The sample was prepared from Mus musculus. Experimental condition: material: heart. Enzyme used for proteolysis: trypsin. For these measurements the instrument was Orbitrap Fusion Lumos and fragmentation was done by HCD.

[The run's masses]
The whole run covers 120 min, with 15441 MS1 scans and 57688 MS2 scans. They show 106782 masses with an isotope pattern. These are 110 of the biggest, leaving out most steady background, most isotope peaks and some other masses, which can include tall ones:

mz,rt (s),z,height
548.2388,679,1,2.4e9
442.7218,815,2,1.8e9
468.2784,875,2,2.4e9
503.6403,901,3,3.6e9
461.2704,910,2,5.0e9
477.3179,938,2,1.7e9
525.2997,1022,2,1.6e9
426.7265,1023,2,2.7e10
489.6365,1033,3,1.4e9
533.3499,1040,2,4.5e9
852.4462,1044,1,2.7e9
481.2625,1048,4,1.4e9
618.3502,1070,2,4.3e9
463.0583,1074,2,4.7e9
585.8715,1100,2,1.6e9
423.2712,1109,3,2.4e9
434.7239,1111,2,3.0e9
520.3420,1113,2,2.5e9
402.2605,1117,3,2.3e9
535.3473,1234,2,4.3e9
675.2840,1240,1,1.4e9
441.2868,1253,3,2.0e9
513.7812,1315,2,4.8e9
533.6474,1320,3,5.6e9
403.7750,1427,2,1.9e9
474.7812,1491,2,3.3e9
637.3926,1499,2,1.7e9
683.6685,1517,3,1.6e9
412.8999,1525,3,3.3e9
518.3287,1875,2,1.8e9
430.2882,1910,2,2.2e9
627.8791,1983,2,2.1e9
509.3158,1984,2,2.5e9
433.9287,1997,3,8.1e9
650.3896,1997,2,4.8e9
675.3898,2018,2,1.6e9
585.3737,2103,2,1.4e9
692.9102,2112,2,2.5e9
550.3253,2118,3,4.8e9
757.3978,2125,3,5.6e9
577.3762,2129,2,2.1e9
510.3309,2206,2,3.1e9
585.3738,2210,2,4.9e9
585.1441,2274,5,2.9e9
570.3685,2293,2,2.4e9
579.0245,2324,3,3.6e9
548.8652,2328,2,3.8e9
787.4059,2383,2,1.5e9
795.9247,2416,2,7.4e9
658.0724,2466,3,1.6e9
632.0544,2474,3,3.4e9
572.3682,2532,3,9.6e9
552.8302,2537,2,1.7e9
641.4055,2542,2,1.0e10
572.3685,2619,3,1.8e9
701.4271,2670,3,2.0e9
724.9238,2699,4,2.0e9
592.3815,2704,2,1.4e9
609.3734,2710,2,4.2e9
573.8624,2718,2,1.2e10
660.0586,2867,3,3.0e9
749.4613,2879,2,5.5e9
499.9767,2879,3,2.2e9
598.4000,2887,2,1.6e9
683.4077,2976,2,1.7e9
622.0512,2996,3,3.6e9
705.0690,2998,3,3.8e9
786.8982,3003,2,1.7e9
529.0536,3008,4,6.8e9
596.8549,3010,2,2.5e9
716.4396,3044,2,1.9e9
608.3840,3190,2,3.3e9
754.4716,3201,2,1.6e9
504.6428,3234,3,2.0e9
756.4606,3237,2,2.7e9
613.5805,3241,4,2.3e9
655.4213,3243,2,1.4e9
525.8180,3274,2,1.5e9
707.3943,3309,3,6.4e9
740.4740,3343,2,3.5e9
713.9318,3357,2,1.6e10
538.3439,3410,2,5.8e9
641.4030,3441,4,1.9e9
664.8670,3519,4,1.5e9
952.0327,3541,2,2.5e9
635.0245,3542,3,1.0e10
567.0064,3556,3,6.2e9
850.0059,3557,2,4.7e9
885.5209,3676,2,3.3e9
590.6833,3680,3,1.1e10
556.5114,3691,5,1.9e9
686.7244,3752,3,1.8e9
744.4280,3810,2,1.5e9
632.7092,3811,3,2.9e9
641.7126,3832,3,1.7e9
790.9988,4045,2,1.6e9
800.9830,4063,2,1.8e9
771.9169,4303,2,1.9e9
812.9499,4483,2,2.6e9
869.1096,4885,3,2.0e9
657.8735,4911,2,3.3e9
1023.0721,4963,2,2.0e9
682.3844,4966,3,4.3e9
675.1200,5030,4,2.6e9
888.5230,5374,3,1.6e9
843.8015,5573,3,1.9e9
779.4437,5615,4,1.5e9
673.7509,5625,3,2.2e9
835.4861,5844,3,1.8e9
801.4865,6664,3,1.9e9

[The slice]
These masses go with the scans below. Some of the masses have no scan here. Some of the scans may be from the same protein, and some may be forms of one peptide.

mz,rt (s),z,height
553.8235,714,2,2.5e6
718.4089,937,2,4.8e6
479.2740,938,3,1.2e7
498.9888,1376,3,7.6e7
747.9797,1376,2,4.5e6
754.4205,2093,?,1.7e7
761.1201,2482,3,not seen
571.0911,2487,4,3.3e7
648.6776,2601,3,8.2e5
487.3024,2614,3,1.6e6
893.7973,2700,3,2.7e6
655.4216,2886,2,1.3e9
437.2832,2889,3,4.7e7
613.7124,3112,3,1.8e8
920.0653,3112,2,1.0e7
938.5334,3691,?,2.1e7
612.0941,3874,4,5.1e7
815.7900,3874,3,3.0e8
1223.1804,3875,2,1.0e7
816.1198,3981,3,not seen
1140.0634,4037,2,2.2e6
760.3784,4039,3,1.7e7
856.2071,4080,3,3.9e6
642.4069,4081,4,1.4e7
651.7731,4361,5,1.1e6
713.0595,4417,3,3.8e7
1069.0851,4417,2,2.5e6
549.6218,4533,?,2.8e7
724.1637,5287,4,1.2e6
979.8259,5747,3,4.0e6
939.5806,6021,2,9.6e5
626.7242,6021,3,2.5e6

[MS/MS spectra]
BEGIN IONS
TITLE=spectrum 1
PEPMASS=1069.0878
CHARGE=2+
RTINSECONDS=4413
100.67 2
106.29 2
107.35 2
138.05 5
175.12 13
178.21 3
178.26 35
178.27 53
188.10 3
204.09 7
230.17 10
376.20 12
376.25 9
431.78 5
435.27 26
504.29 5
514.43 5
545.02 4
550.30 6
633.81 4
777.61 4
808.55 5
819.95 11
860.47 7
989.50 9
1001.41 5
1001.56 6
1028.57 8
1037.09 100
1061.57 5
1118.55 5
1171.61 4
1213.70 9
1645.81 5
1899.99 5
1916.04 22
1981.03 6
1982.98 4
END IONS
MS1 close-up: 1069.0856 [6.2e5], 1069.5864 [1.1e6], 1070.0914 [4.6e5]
Leading candidate: [TMTpro]-AK[TMTpro]FEELNM[Oxidation]DLFR
Assignment confidence: confident
From: Endoplasmic reticulum chaperone BiP (Hspa5, P20029)
Ion assignments: 1037.09: precursor-64(2+), 435.27: y3, 175.12: y1, 989.50: y8-64, 1213.70: b5, 376.25: b1, 860.47: y7-64, 550.30: y4, 1118.55: y9-64, 808.55: b2

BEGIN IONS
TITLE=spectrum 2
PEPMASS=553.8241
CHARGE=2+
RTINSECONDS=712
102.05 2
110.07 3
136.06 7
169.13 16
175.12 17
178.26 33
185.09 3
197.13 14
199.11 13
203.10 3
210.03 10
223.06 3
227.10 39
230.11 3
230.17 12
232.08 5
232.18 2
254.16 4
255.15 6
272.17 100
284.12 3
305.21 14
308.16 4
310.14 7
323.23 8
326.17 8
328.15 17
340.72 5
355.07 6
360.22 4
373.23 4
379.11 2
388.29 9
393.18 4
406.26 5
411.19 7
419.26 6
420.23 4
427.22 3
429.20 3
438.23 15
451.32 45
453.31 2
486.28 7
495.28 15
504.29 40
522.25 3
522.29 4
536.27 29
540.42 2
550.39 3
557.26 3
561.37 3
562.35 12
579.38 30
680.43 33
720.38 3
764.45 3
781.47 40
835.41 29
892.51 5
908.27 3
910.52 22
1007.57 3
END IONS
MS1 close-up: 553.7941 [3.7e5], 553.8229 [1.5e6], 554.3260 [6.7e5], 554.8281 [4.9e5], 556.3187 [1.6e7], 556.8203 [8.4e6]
Leading candidate: VPETTQK[TMTpro]
Assignment confidence: confident
From: GTP:AMP phosphotransferase AK3, mitochondrial (Ak3, Q9WTP7)
Ion assignments: 451.32: y1, 504.29: y6(2+), 781.47: y4, 680.43: y3, 579.38: y2, 910.52: y5, 328.15: internal-PET, 169.13: a2, 495.28: y6-18(2+), 197.13: b2, 305.21: whole tag, 562.35: y2-17, 326.17: b3, 310.14: internal-PET-18, 892.51: y5-18, 308.16: b3-18, 764.45: y4-17, 1007.57: y6, 561.37: y2-18, 557.26: internal-PETTQ, 427.22: b4, 429.20: internal-PETT, 102.05: E immonium

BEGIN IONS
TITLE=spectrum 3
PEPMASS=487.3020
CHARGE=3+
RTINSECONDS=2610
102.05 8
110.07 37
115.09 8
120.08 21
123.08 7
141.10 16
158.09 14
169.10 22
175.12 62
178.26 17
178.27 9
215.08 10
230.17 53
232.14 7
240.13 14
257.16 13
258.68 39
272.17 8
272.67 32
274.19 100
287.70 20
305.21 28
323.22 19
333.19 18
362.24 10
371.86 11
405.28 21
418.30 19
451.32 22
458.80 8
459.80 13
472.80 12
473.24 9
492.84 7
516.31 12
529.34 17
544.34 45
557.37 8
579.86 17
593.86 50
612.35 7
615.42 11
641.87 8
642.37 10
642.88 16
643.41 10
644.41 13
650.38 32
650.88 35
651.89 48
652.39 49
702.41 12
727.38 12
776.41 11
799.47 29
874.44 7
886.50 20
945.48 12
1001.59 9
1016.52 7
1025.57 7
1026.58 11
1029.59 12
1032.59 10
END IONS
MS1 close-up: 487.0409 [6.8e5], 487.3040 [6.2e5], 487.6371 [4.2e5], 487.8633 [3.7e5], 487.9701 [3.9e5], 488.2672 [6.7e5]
Leading candidate: [TMTpro]-LRSPSVLEVR
Assignment confidence: confident
From: Rab-3A-interacting protein (Rab3ip, Q68EF0)
Ion assignments: 274.19: y2, 175.12: y1, 593.86: b8(2+), 799.47: y7, 305.21: whole tag, 886.50: y8, 287.70: b2(2+), 418.30: b1, 529.34: b7(2+), 158.09: y1-17, 644.41: b3-17, 257.16: y2-17, 702.41: y6, 516.31: y4, 472.80: b6(2+), 102.05: E immonium, 557.37: b2-17, 1025.57: y9-17

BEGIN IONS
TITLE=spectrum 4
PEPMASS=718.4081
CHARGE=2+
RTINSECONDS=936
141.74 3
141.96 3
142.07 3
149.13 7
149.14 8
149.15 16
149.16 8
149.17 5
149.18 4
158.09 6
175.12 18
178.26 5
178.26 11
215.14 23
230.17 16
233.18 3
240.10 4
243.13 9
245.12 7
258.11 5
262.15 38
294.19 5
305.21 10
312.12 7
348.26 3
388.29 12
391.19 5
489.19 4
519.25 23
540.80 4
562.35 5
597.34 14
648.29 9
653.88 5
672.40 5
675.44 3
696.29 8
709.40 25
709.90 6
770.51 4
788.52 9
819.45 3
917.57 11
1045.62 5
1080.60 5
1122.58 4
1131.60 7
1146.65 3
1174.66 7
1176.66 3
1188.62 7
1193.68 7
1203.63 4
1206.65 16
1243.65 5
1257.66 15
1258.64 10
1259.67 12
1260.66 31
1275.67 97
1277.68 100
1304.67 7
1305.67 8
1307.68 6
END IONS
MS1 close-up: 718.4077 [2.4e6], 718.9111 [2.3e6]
Leading candidate: EILK[TMTpro]EQESR
Assignment confidence: confident
From: Parkinson disease protein 7 homolog (Park7, Q99LX0)
Ion assignments: 262.15: y2, 709.40: precursor-18(2+), 519.25: y4, 215.14: a2, 175.12: y1, 597.34: y7(2+), 917.57: b5, 305.21: whole tag, 243.13: b2, 648.29: y5, 788.52: b4, 1174.66: b7, 245.12: y2-17, 1193.68: y7, 709.90: precursor-17(2+), 158.09: y1-17, 653.88: y8(2+), 1045.62: b6, 1080.60: y6, 391.19: y3, 770.51: b4-18, 540.80: y6(2+), 675.44: internal-LK[TMTpro]E, 1176.66: y7-17, 819.45: internal-K[TMTpro]EQE

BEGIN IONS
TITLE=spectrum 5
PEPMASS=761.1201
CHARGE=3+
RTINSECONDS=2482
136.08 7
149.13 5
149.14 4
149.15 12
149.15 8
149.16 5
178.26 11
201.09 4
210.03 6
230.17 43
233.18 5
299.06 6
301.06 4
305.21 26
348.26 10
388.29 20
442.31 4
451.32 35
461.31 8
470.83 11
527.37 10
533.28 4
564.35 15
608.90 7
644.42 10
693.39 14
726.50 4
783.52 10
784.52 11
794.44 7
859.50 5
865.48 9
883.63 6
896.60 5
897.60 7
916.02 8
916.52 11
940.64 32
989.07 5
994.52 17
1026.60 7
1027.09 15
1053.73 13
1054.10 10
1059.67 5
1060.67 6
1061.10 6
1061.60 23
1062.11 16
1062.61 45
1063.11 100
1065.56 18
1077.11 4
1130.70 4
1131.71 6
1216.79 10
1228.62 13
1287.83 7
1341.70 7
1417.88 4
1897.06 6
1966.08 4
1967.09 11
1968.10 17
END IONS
Leading candidate: MK[TMTpro]ETAEAYLGK[TMTpro]K[TMTpro]
Assignment confidence: confident
From: Endoplasmic reticulum chaperone BiP (Hspa5, P20029)
Ion assignments: 451.32: y1, 940.64: y3, 305.21: whole tag, 1065.56: b7, 994.52: b6, 564.35: b2, 693.39: b3, 1228.62: b8, 1053.73: y4, 916.52: b11(2+)+i, 470.83: y3(2+), 527.37: y4(2+), 644.42: y6(2+), 1216.79: y5, 865.48: b5, 916.02: b11(2+), 794.44: b4, 136.08: Y immonium, 1287.83: y6, 608.90: y5(2+), 1341.70: b9, 883.63: y2, 859.50: y10(2+), 533.28: b7(2+), 442.31: y2(2+)

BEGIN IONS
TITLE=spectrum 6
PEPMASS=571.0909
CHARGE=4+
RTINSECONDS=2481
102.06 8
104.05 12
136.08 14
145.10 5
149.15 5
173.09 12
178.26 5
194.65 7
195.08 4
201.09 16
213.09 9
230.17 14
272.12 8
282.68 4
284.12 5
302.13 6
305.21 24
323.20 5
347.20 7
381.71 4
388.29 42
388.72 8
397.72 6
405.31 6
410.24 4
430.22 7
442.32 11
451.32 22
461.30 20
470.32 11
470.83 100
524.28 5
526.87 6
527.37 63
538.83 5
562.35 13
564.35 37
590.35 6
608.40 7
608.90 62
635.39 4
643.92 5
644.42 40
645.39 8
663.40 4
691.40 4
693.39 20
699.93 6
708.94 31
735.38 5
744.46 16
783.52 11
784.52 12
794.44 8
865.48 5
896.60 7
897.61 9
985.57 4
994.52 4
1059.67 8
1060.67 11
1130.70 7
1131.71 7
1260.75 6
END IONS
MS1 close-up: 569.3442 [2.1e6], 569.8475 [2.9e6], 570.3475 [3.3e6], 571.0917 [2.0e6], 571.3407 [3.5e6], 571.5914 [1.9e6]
Same neutral mass as scan 5, at another charge and at about the same time. The peaks in common include scan 5's b5, b6, y1, y2(2+), y3(2+), y4(2+), y5(2+) and y6(2+).
Leading candidate: MK[TMTpro]ETAEAYLGK[TMTpro]K[TMTpro]
Assignment confidence: confident
From: Endoplasmic reticulum chaperone BiP (Hspa5, P20029)
Ion assignments: 470.83: y3(2+), 527.37: y4(2+), 608.90: y5(2+), 644.42: y6(2+), 564.35: b2, 708.94: y7(2+), 305.21: whole tag, 451.32: y1, 693.39: b3, 201.09: internal-AE, 744.46: y8(2+), 136.08: Y immonium, 562.35: internal-K[TMTpro]E, 173.09: internal-TA, 104.05: M immonium, 442.32: y2(2+), 388.72: b4-18(2+), 794.44: b4, 272.12: internal-AEA, 645.39: internal-K[TMTpro]ET-18, 102.06: E immonium, 347.20: b3(2+), 397.72: b4(2+), 699.93: y7-18(2+), 302.13: internal-ETA, 145.10: internal-TA-28, 284.12: internal-ETA-18, 524.28: b7-18(2+), 865.48: b5, 663.40: internal-K[TMTpro]ET, 994.52: b6, 282.68: b2(2+)

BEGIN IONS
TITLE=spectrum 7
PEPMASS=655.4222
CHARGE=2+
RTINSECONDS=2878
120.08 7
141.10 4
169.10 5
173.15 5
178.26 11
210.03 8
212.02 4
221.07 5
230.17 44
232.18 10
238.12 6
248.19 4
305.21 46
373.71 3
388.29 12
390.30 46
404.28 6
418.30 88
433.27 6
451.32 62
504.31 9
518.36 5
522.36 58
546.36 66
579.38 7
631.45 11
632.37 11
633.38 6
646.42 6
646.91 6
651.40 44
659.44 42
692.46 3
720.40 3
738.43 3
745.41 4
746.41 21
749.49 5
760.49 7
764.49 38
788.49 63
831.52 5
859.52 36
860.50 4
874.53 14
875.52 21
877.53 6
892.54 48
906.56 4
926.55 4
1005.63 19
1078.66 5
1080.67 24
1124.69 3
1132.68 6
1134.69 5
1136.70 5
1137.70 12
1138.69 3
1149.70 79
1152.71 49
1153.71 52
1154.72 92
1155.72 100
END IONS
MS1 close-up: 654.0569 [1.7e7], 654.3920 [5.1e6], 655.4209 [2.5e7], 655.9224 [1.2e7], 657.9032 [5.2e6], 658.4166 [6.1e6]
Leading candidate: [TMTpro]-VAALEAK[TMTpro]
Assignment confidence: confident
From: Myosin-11 (Myh11, O08638) (or a close relative)
Ion assignments: 546.36: b3, 788.49: b5, 451.32: y1, 522.36: y2, 305.21: whole tag, 651.40: y3, 659.44: b4, 764.49: y4, 859.52: b6, 631.45: a4, 760.49: a5, 646.91: precursor-17(2+), 633.38: y3-18, 404.28: b1, 646.42: precursor-18(2+), 518.36: a3, 906.56: y6

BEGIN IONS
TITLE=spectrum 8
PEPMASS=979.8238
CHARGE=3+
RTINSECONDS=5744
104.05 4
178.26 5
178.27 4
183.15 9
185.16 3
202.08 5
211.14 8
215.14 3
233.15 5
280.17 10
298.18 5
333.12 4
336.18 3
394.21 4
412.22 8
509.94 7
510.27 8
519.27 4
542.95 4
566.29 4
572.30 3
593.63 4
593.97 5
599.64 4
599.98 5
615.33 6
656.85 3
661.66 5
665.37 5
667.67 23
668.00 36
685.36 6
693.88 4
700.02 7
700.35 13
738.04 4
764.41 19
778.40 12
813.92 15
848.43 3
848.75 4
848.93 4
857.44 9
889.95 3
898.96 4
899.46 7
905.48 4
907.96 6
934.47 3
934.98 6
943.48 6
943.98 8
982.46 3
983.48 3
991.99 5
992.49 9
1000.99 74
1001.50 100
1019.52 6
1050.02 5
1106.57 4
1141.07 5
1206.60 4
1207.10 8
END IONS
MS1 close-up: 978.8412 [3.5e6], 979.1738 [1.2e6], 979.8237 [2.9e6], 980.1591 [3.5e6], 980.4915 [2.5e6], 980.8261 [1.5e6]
Leading candidate: [TMTpro]-HEM[Oxidation]PPHIYAIADTAYRSMLQDR isolated at M+2
Assignment confidence: tentative
Other candidates: [TMTpro]-H[Oxidation]EMPPHIYAIADTAYRSMLQDR isolated at M+2 (doubtful)
These differ only in where the modification sits.
From: Myosin-11 (Myh11, O08638), if the peptide is right
Ion assignments (top candidate): 700.35: b3-18, 943.98: y16(2+), 899.46: b13(2+)+i, 934.98: y16-18(2+), 898.96: b13(2+), 848.93: b12(2+)+i, 905.48: y7, 104.05: M immonium, 934.47: b14(2+), 889.95: b13-18(2+), 848.43: b12(2+)

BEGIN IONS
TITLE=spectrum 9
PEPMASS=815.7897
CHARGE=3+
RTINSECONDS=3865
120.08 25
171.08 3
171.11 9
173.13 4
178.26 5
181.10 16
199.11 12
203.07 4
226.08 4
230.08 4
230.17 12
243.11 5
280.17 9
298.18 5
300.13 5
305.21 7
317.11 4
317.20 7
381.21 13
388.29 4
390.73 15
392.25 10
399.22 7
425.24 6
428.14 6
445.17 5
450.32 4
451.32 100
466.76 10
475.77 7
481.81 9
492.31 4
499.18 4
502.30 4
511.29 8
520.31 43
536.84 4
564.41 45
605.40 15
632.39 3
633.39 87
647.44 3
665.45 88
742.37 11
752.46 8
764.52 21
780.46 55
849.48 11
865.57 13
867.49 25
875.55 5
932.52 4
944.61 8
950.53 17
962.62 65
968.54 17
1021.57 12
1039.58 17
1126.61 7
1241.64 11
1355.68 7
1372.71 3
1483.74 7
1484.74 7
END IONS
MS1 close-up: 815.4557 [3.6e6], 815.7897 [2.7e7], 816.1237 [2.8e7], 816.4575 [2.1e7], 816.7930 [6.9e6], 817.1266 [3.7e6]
Leading candidate: [TMTpro]-SQIFSTASDNQPTVTIK[TMTpro]
Assignment confidence: confident
From: Endoplasmic reticulum chaperone BiP (Hspa5, P20029)
Ion assignments: 451.32: y1, 665.45: y3, 633.39: b3, 962.62: y6, 780.46: b4, 564.41: y2, 520.31: b2, 120.08: F immonium, 867.49: b5, 764.52: y4, 1039.58: b7, 968.54: b6, 950.53: b6-18, 181.10: internal-PT-18, 605.40: a3, 865.57: y5, 199.11: internal-PT, 1021.57: b7-18, 1241.64: b9, 849.48: b5-18, 392.25: b1, 171.11: internal-PT-28, 481.81: y6(2+), 280.17: internal-PTV-18, 752.46: a4, 944.61: y6-18, 399.22: internal-PTVT, 305.21: whole tag, 1126.61: b8, 1484.74: b11+i, 1355.68: b10, 1483.74: b11, 243.11: internal-NQ, 298.18: internal-PTV, 445.17: internal-SDNQ, 502.30: b2-18, 536.84: y7-18(2+), 317.11: internal-SDN, 203.07: internal-SD, 230.08: internal-DN, 492.31: a2, 647.44: y3-18

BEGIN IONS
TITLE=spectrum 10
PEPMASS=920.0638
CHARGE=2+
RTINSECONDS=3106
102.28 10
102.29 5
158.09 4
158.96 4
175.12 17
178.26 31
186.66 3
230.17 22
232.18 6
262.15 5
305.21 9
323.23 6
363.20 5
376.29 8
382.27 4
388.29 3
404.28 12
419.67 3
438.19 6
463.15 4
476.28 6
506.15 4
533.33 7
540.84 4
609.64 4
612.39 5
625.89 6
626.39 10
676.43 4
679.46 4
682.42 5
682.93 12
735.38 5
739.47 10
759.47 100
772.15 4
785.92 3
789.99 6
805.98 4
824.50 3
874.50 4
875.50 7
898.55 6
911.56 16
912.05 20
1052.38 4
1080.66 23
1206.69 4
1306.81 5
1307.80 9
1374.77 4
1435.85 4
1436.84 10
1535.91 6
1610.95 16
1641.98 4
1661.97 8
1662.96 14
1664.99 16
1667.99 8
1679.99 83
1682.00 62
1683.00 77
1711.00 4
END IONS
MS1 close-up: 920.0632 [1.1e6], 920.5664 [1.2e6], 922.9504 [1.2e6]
Leading candidate: [TMTpro]-VEK[TMTpro]DGLILTSR
Assignment confidence: confident
From: Parkinson disease protein 7 homolog (Park7, Q99LX0)
Ion assignments: 759.47: y7, 1080.66: b4, 175.12: y1, 404.28: b1, 626.39: b6(2+)+i, 305.21: whole tag, 376.29: a1, 533.33: b2, 625.89: b6(2+), 476.28: y4, 682.42: b7(2+), 363.20: y3, 1306.81: y9, 262.15: y2, 874.50: y8, 158.09: y1-17, 1435.85: y10, 824.50: b10-17(2+)

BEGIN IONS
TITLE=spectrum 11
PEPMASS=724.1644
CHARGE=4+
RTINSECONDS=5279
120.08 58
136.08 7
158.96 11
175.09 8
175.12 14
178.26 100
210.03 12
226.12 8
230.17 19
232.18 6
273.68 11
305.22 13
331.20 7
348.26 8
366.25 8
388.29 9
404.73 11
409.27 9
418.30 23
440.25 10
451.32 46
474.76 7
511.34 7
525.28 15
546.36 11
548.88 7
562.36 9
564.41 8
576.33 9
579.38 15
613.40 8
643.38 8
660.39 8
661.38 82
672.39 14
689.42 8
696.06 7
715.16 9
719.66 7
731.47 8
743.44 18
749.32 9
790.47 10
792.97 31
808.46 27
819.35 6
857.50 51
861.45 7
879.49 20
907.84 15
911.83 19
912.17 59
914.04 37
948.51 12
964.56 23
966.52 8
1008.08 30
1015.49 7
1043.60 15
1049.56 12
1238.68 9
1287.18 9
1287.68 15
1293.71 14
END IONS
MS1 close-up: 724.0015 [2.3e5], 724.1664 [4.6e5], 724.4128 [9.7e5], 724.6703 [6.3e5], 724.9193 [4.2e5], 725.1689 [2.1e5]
Leading candidate: [TMTpro]-LQDFASTIEVMEEGK[TMTpro]K[TMTpro]R
Assignment confidence: confident
From: Myosin-11 (Myh11, O08638)
Ion assignments: 661.38: b3, 120.08: F immonium, 857.50: y9(2+), 914.04: y10(2+), 792.97: y8(2+), 1008.08: y12(2+), 808.46: b4, 418.30: b1, 964.56: y11(2+), 879.49: b5, 743.44: y7(2+), 1043.60: y13(2+), 672.39: y12(3+), 175.12: y1, 305.22: whole tag, 948.51: b6-18, 1049.56: b7-18, 546.36: b2, 1238.68: y16(2+), 409.27: y5(3+), 966.52: b6, 643.38: y11(3+), 613.40: y5(2+), 366.25: y4(3+), 696.06: y13(3+), 719.66: precursor-18(4+), 548.88: y4(2+)

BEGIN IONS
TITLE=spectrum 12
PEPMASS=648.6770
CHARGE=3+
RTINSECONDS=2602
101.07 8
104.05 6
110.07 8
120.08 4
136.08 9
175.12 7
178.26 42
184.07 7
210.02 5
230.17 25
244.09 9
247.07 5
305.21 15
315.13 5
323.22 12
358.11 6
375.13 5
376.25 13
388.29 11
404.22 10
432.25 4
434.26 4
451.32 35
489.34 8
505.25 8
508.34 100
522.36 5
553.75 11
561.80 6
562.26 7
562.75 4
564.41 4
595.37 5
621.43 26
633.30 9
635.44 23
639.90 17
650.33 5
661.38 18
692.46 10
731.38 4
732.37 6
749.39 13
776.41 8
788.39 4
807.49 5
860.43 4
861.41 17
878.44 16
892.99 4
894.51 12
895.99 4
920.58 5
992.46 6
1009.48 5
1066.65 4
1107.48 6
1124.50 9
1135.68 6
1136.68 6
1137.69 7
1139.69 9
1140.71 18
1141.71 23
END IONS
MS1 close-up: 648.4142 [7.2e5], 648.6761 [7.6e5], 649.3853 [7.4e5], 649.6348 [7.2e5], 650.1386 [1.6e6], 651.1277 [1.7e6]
Leading candidate: QALHEAVEMDQAIGK[TMTpro]
Assignment confidence: confident
From: Alkaline phosphatase, tissue-nonspecific isozyme (Alpl, P09242)
Ion assignments: 508.34: y2, 451.32: y1, 621.43: y3, 861.41: b8-17, 878.44: b8, 305.21: whole tag, 749.39: b7, 553.75: b10-18(2+), 692.46: y4, 1124.50: b10, 244.09: internal-DQ, 633.30: b6-17, 110.07: H immonium, 101.07: a1, 562.26: b5-17, 104.05: M immonium, 732.37: b7-17, 1107.48: b10-17, 315.13: internal-DQA, 1009.48: b9, 650.33: b6, 375.13: internal-MDQ, 247.07: internal-MD, 562.75: b10(2+), 860.43: b8-18, 731.38: b7-18

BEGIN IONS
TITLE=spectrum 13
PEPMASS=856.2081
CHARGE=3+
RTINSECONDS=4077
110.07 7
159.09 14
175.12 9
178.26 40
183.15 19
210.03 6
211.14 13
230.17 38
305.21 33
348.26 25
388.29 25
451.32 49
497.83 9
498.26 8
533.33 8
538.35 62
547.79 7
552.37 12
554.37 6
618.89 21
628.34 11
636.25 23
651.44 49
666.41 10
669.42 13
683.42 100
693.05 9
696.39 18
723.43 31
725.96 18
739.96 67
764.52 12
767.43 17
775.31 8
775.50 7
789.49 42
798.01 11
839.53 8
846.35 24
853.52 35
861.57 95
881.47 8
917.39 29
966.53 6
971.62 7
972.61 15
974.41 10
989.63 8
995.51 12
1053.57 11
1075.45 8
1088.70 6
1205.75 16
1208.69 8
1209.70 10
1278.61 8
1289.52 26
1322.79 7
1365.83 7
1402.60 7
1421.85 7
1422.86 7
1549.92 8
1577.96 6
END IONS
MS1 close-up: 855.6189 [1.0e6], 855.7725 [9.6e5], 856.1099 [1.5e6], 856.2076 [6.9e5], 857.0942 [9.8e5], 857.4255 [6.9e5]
Leading candidate: [TMTpro]-KK[TMTpro]ELEEIVQPIISK[TMTpro]
Assignment confidence: tentative
Other candidates: K[TMTpro]K[TMTpro]ELEEIVQPIISK[TMTpro] (doubtful)
These differ only in where the modification sits.
From: Endoplasmic reticulum chaperone BiP (Hspa5, P20029)
Ion assignments (top candidate): 683.42: b6(2+), 861.57: y5, 739.96: b7(2+), 538.35: y2, 451.32: y1, 651.44: y3, 789.49: b8(2+), 853.52: b9(2+), 305.21: whole tag, 618.89: b5(2+), 183.15: internal-PI-28, 972.61: y6-17, 211.14: internal-PI, 764.52: y4, 497.83: b3(2+), 989.63: y6, 1365.83: b6, 971.62: y6-18, 554.37: b4(2+), 1088.70: y7

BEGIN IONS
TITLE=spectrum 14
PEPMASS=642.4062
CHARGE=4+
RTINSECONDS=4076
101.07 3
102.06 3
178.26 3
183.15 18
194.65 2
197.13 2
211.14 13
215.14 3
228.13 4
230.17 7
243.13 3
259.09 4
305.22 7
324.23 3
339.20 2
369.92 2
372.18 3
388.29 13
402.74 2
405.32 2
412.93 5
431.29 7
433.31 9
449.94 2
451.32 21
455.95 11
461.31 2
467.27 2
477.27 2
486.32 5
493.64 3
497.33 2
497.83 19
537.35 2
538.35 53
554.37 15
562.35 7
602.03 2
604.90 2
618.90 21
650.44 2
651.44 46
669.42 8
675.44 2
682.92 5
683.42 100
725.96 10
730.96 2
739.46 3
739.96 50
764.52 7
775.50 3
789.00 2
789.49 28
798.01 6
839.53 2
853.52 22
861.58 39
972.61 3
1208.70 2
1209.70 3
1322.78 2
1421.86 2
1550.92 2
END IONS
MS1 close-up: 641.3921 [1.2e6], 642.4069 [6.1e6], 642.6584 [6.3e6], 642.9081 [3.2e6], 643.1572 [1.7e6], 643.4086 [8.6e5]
Leading candidate: [TMTpro]-KK[TMTpro]ELEEIVQPIISK[TMTpro]
Assignment confidence: fairly confident
Other candidates: K[TMTpro]K[TMTpro]ELEEIVQPIISK[TMTpro] (doubtful)
These differ only in where the modification sits.
From: Endoplasmic reticulum chaperone BiP (Hspa5, P20029)
Ion assignments (top candidate): 683.42: b6(2+), 538.35: y2, 739.96: b7(2+), 651.44: y3, 861.58: y5, 789.49: b8(2+), 853.52: b9(2+), 451.32: y1, 618.90: b5(2+), 497.83: b3(2+), 183.15: internal-PI-28, 554.37: b4(2+), 211.14: internal-PI, 455.95: b6(3+), 433.31: b1, 764.52: y4, 305.22: whole tag, 562.35: internal-K[TMTpro]E, 431.29: y5(2+), 486.32: y6-18(2+), 412.93: b5(3+), 259.09: internal-EE, 228.13: internal-VQ, 972.61: y6-17, 101.07: Q immonium, 215.14: internal-EL-28, 493.64: b7(3+), 372.18: internal-ELE, 243.13: internal-EL, 102.06: E immonium, 324.23: internal-PII, 405.32: a1, 339.20: internal-QPI, 675.44: internal-K[TMTpro]EL, 369.92: b4(3+), 730.96: b7-18(2+)

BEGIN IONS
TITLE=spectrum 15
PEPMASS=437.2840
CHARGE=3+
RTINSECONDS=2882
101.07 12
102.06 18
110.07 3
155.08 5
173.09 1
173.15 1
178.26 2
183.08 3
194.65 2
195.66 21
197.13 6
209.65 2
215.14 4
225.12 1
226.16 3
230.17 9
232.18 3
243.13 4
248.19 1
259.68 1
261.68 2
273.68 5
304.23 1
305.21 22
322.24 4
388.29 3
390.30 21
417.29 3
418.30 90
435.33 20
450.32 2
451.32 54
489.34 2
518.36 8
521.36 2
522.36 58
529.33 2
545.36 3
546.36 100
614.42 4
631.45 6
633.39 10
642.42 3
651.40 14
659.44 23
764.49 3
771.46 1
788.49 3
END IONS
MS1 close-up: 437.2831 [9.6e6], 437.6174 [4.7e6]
Same neutral mass as scan 7, in a different charge state and at about the same time. The peaks in common include that scan's b3, b4, b5, y1, y2, y3 and y4.
Leading candidate: [TMTpro]-VAALEAK[TMTpro]
Assignment confidence: fairly confident
From: Myosin-11 (Myh11, O08638) (or a close relative)
Ion assignments: 546.36: b3, 522.36: y2, 451.32: y1, 659.44: b4, 305.21: whole tag, 102.06: E immonium, 651.40: y3, 633.39: y3-18, 518.36: a3, 631.45: a4, 243.13: internal-LE, 215.14: internal-LE-28, 788.49: b5, 764.49: y4, 226.16: y1(2+), 261.68: y2(2+), 225.12: internal-LE-18

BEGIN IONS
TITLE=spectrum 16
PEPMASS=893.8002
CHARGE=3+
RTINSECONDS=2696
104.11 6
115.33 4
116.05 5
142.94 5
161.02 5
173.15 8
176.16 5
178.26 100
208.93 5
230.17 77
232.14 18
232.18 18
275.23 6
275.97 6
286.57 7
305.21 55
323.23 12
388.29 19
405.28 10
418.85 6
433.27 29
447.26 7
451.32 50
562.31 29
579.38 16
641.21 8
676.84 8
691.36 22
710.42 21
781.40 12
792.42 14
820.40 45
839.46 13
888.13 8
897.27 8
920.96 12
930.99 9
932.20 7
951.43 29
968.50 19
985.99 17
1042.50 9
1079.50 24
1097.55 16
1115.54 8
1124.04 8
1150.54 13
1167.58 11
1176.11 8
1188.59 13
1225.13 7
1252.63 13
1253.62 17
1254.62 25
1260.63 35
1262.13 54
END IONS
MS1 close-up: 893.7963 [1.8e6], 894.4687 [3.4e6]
Leading candidate: [TMTpro]-QEEEMQAK[TMTpro]EEEMQK[TMTpro]
Assignment confidence: confident
From: Myosin-11 (Myh11, O08638)
Ion assignments: 305.21: whole tag, 451.32: y1, 820.40: b4, 562.31: b2, 951.43: b5, 433.27: b1, 1079.50: b6, 691.36: b3, 710.42: y3, 968.50: y5, 1097.55: y6, 579.38: y2, 1150.54: b7, 839.46: y4, 920.96: b10(2+), 405.28: a1, 1042.50: b12-17(2+), 888.13: precursor-17(3+), 1115.54: y13-17(2+)

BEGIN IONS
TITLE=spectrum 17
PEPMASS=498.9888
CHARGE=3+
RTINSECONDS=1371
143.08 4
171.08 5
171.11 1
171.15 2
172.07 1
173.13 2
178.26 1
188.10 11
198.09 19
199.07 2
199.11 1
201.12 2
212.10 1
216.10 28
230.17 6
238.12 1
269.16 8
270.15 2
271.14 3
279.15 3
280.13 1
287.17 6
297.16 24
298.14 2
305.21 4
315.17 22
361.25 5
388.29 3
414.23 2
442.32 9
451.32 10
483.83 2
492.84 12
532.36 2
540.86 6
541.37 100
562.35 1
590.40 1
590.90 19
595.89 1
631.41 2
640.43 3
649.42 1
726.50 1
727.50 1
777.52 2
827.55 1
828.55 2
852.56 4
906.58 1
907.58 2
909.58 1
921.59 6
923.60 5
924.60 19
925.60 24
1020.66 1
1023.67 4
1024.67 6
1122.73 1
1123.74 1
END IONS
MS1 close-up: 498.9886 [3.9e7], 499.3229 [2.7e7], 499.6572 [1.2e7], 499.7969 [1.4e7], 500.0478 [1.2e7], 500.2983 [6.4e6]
Leading candidate: NTVVPTK[TMTpro]K[TMTpro]
Assignment confidence: confident
From: Endoplasmic reticulum chaperone BiP (Hspa5, P20029)
Ion assignments: 541.37: y4(2+), 216.10: b2, 297.16: b3-18, 315.17: b3, 198.09: b2-18, 590.90: y5(2+), 492.84: y3(2+), 188.10: a2, 451.32: y1, 442.32: y2(2+), 287.17: a3, 305.21: whole tag, 640.43: y6(2+), 532.36: y4-18(2+), 298.14: b3-17, 631.41: internal-PTK[TMTpro], 414.23: b4, 201.12: internal-TV, 173.13: internal-TV-28, 483.83: y3-18(2+), 199.07: b2-17, 171.11: internal-PT-28, 199.11: internal-PT

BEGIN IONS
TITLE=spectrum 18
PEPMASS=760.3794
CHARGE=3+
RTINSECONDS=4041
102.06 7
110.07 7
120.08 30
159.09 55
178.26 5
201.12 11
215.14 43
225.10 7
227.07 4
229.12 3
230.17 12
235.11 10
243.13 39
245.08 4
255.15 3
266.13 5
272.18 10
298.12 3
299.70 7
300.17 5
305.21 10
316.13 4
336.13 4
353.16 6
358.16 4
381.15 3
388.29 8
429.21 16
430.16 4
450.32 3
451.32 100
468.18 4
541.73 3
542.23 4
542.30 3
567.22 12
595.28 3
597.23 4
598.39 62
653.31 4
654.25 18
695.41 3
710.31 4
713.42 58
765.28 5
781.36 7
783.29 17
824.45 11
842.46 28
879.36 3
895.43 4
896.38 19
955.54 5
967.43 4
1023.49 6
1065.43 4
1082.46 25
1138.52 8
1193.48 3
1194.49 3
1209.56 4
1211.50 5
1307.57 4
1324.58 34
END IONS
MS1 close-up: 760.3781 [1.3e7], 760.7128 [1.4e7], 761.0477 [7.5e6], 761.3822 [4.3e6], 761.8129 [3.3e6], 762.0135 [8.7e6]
Leading candidate: IEWLESHQDADIEDFK[TMTpro]
Assignment confidence: confident
From: Endoplasmic reticulum chaperone BiP (Hspa5, P20029)
Ion assignments: 451.32: y1, 598.39: y2, 713.42: y3, 159.09: W immonium, 215.14: a2, 243.13: b2, 1324.58: b11, 120.08: F immonium, 842.46: y4, 429.21: b3, 201.12: internal-DI-28, 824.45: y4-18, 272.18: internal-WL-28, 305.21: whole tag, 1138.52: b9, 225.10: internal-SH, 299.70: y2(2+), 110.07: H immonium, 102.06: E immonium, 1023.49: b8, 353.16: internal-SHQ, 955.54: y5, 300.17: internal-WL, 266.13: internal-HQ, 468.18: internal-SHQD, 227.07: internal-ED-18, 358.16: internal-DIE, 245.08: internal-ED, 430.16: internal-QDAD, 895.43: b7, 1209.56: b10, 316.13: internal-EW, 298.12: internal-EW-18, 229.12: internal-DI, 381.15: internal-HQD, 695.41: y3-18, 542.30: b4

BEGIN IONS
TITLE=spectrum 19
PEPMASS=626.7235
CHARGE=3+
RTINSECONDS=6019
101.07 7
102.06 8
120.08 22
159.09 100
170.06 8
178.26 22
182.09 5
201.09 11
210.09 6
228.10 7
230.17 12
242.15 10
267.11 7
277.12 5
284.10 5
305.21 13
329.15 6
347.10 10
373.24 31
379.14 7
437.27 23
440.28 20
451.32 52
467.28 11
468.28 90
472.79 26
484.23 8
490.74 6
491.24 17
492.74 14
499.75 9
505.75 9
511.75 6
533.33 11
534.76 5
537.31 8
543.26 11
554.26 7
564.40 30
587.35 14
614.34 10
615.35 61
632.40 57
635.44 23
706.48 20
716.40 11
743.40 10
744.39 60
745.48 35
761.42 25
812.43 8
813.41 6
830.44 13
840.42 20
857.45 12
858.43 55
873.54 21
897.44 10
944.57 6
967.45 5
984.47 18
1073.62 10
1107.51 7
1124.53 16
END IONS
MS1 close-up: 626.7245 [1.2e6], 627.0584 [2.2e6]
Leading candidate: [TMTpro]-IDVLQAEVAALK[TMTpro]
Assignment confidence: confident
From: Rab-3A-interacting protein (Rab3ip, Q68EF0)
Ion assignments: 632.40: b3, 451.32: y1, 745.48: b4, 564.40: y2, 635.44: y3, 873.54: b5, 706.48: y4, 305.21: whole tag, 533.33: b2, 1073.62: b7, 242.15: internal-VAA, 102.06: E immonium, 101.07: Q immonium, 329.15: internal-QAE, 944.57: b6

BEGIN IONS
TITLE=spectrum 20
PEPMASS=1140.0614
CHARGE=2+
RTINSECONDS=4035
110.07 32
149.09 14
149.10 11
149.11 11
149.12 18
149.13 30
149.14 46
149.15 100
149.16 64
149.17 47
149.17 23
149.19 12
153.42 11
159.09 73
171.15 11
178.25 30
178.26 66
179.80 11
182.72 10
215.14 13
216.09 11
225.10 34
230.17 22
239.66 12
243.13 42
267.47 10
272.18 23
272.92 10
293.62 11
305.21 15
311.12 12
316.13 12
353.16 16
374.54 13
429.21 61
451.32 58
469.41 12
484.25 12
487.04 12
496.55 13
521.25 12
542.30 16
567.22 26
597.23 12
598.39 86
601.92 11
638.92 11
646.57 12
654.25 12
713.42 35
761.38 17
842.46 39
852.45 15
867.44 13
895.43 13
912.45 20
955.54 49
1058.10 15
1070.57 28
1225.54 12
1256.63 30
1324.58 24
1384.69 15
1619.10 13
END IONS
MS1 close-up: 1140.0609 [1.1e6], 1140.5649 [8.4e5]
Same neutral mass as scan 18, at another charge and at about the same time. The peaks in common include that scan's b4, b7, b11, y1, y2, y3, y4 and y5.
Leading candidate: IEWLESHQDADIEDFK[TMTpro]
Assignment confidence: confident
From: Endoplasmic reticulum chaperone BiP (Hspa5, P20029)
Ion assignments: 598.39: y2, 159.09: W immonium, 429.21: b3, 451.32: y1, 955.54: y5, 243.13: b2, 842.46: y4, 713.42: y3, 110.07: H immonium, 1256.63: y8, 1070.57: y6, 1324.58: b11, 761.38: y10(2+), 542.30: b4, 353.16: internal-SHQ, 1384.69: y9, 305.21: whole tag, 867.44: a7, 895.43: b7, 215.14: a2

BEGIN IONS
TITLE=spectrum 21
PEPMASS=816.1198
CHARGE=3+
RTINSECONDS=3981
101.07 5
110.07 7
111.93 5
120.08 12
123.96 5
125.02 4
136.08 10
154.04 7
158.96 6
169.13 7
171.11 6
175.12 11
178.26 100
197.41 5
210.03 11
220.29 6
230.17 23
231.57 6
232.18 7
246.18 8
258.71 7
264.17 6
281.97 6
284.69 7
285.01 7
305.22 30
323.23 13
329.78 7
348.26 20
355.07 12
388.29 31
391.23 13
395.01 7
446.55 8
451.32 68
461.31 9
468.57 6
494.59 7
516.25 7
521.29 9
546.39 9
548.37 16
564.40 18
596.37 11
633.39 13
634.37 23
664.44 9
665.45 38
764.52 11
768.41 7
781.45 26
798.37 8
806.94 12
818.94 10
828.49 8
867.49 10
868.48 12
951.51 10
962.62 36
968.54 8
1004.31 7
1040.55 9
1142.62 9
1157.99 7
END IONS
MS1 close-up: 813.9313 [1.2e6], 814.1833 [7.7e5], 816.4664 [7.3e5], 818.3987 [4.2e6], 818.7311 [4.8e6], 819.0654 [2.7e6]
Relative to scan 9, the neutral mass is about 0.99 Da heavier. Recurring here: scan 9's y1, y2, y3, y4 and y6. Shifted by that mass: scan 9's b2 to 521.29, b3 to 634.37, b4 to 781.45, b5 to 868.48, b7 to 1040.55.
Leading candidate: [TMTpro]-SQ[Deamidated]IFSTASDNQPTVTIK[TMTpro]
Assignment confidence: confident
From: Endoplasmic reticulum chaperone BiP (Hspa5, P20029)
Ion assignments: 451.32: y1, 665.45: y3, 962.62: y6, 305.22: whole tag, 781.45: b4, 634.37: b3, 564.40: y2, 120.08: F immonium, 868.48: b5, 764.52: y4, 951.51: b6-18, 1040.55: b7, 521.29: b2, 546.39: y2-18, 101.07: Q immonium

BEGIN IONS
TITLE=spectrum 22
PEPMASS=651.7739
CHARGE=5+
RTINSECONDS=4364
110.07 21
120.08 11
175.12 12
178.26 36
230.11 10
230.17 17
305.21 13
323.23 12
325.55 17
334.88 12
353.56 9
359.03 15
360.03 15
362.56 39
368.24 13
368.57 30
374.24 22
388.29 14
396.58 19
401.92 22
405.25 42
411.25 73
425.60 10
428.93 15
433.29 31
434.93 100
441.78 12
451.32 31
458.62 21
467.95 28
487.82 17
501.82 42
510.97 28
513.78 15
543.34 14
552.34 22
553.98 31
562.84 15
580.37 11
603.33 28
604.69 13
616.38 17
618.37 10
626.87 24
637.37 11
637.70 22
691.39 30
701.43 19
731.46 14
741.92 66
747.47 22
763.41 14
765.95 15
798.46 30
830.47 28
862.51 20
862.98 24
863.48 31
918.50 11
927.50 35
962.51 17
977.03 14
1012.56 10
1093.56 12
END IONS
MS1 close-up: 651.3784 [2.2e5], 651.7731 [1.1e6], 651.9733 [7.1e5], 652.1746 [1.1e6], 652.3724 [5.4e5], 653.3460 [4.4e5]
Leading candidate: [TMTpro]-QK[TMTpro]HTQAVEELTEQLEQFK[TMTpro]R
Assignment confidence: confident
From: Myosin-11 (Myh11, O08638)
Ion assignments: 434.93: b6(3+), 411.25: b5(3+), 741.92: y9(2+), 501.82: b3(2+), 927.50: y12(2+), 553.98: b9(3+), 863.48: y11(2+)+i, 433.29: b2(2+), 798.46: y10(2+), 368.57: b4(3+), 691.39: y8(2+), 510.97: b8(3+), 830.47: b9(2+), 467.95: b7(3+), 862.98: y11(2+), 626.87: y7(2+), 552.34: b4(2+), 110.07: H immonium, 701.43: b7(2+), 616.38: b5(2+), 765.95: b8(2+), 562.84: y6(2+), 543.34: b4-18(2+), 977.03: y13(2+), 305.21: whole tag, 334.88: b3(3+), 441.78: y4(2+), 175.12: y1, 918.50: y12-18(2+), 120.08: F immonium, 230.11: internal-TQ, 1012.56: y14(2+)

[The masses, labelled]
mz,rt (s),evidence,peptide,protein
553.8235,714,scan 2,VPETTQK[TMTpro],Ak3
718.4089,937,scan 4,EILK[TMTpro]EQESR,Park7
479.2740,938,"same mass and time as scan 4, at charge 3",EILK[TMTpro]EQESR,Park7
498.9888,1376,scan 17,NTVVPTK[TMTpro]K[TMTpro],Hspa5
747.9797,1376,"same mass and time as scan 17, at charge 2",NTVVPTK[TMTpro]K[TMTpro],Hspa5
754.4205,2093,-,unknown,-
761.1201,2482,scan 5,MK[TMTpro]ETAEAYLGK[TMTpro]K[TMTpro],Hspa5
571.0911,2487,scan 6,MK[TMTpro]ETAEAYLGK[TMTpro]K[TMTpro],Hspa5
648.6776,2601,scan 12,QALHEAVEMDQAIGK[TMTpro],Alpl
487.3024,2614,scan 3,[TMTpro]-LRSPSVLEVR,Rab3ip
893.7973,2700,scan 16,[TMTpro]-QEEEMQAK[TMTpro]EEEMQK[TMTpro],Myh11
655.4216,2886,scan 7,[TMTpro]-VAALEAK[TMTpro],Myh11 (or a close relative)
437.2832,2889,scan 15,[TMTpro]-VAALEAK[TMTpro],Myh11 (or a close relative)
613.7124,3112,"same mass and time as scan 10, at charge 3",[TMTpro]-VEK[TMTpro]DGLILTSR,Park7
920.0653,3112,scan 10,[TMTpro]-VEK[TMTpro]DGLILTSR,Park7
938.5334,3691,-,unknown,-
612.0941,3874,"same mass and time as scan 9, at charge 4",[TMTpro]-SQIFSTASDNQPTVTIK[TMTpro],Hspa5
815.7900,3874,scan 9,[TMTpro]-SQIFSTASDNQPTVTIK[TMTpro],Hspa5
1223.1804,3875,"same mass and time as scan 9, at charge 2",[TMTpro]-SQIFSTASDNQPTVTIK[TMTpro],Hspa5
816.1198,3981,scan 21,[TMTpro]-SQ[Deamidated]IFSTASDNQPTVTIK[TMTpro],Hspa5
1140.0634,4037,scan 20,IEWLESHQDADIEDFK[TMTpro],Hspa5
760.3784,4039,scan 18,IEWLESHQDADIEDFK[TMTpro],Hspa5
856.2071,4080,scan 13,[TMTpro]-KK[TMTpro]ELEEIVQPIISK[TMTpro] (site uncertain),Hspa5
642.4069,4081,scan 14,[TMTpro]-KK[TMTpro]ELEEIVQPIISK[TMTpro] (site uncertain),Hspa5
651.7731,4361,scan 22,[TMTpro]-QK[TMTpro]HTQAVEELTEQLEQFK[TMTpro]R,Myh11
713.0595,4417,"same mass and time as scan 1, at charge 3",[TMTpro]-AK[TMTpro]FEELNM[Oxidation]DLFR,Hspa5
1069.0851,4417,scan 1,[TMTpro]-AK[TMTpro]FEELNM[Oxidation]DLFR,Hspa5
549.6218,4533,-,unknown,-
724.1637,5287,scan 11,[TMTpro]-LQDFASTIEVMEEGK[TMTpro]K[TMTpro]R,Myh11
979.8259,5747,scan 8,[TMTpro]-HEM[Oxidation]PPHIYAIADTAYRSMLQDR isolated at M+2 (only a guess),"Myh11, if the peptide is right"
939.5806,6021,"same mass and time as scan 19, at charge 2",[TMTpro]-IDVLQAEVAALK[TMTpro],Rab3ip
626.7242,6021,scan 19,[TMTpro]-IDVLQAEVAALK[TMTpro],Rab3ip

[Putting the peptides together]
- Scans 1, 5, 6, 9, 13, 14, 17, 18, 20 and 21: 6 peptides of Endoplasmic reticulum chaperone BiP (Hspa5, P20029). These scans cover residues 154-165, 326-337, 441-465, 603-618 and 621-634 of its 655 residues.
- Scans 3 and 19: 2 peptides of Rab-3A-interacting protein (Rab3ip, Q68EF0). These scans cover residues 145-154 and 197-208 of its 428 residues.
- Scans 4 and 10: 2 peptides of Parkinson disease protein 7 homolog (Park7, Q99LX0). These scans cover residues 90-98 and 146-156 of its 189 residues.
- Scans 7, 11, 15, 16 and 22: 4 peptides of Myosin-11 (Myh11, O08638). These scans cover residues 850-863, 1199-1217, 1380-1396 and 1816-1822 of its 1972 residues. 1 of the peptides could also come from a close relative. Scan 8 may belong here too.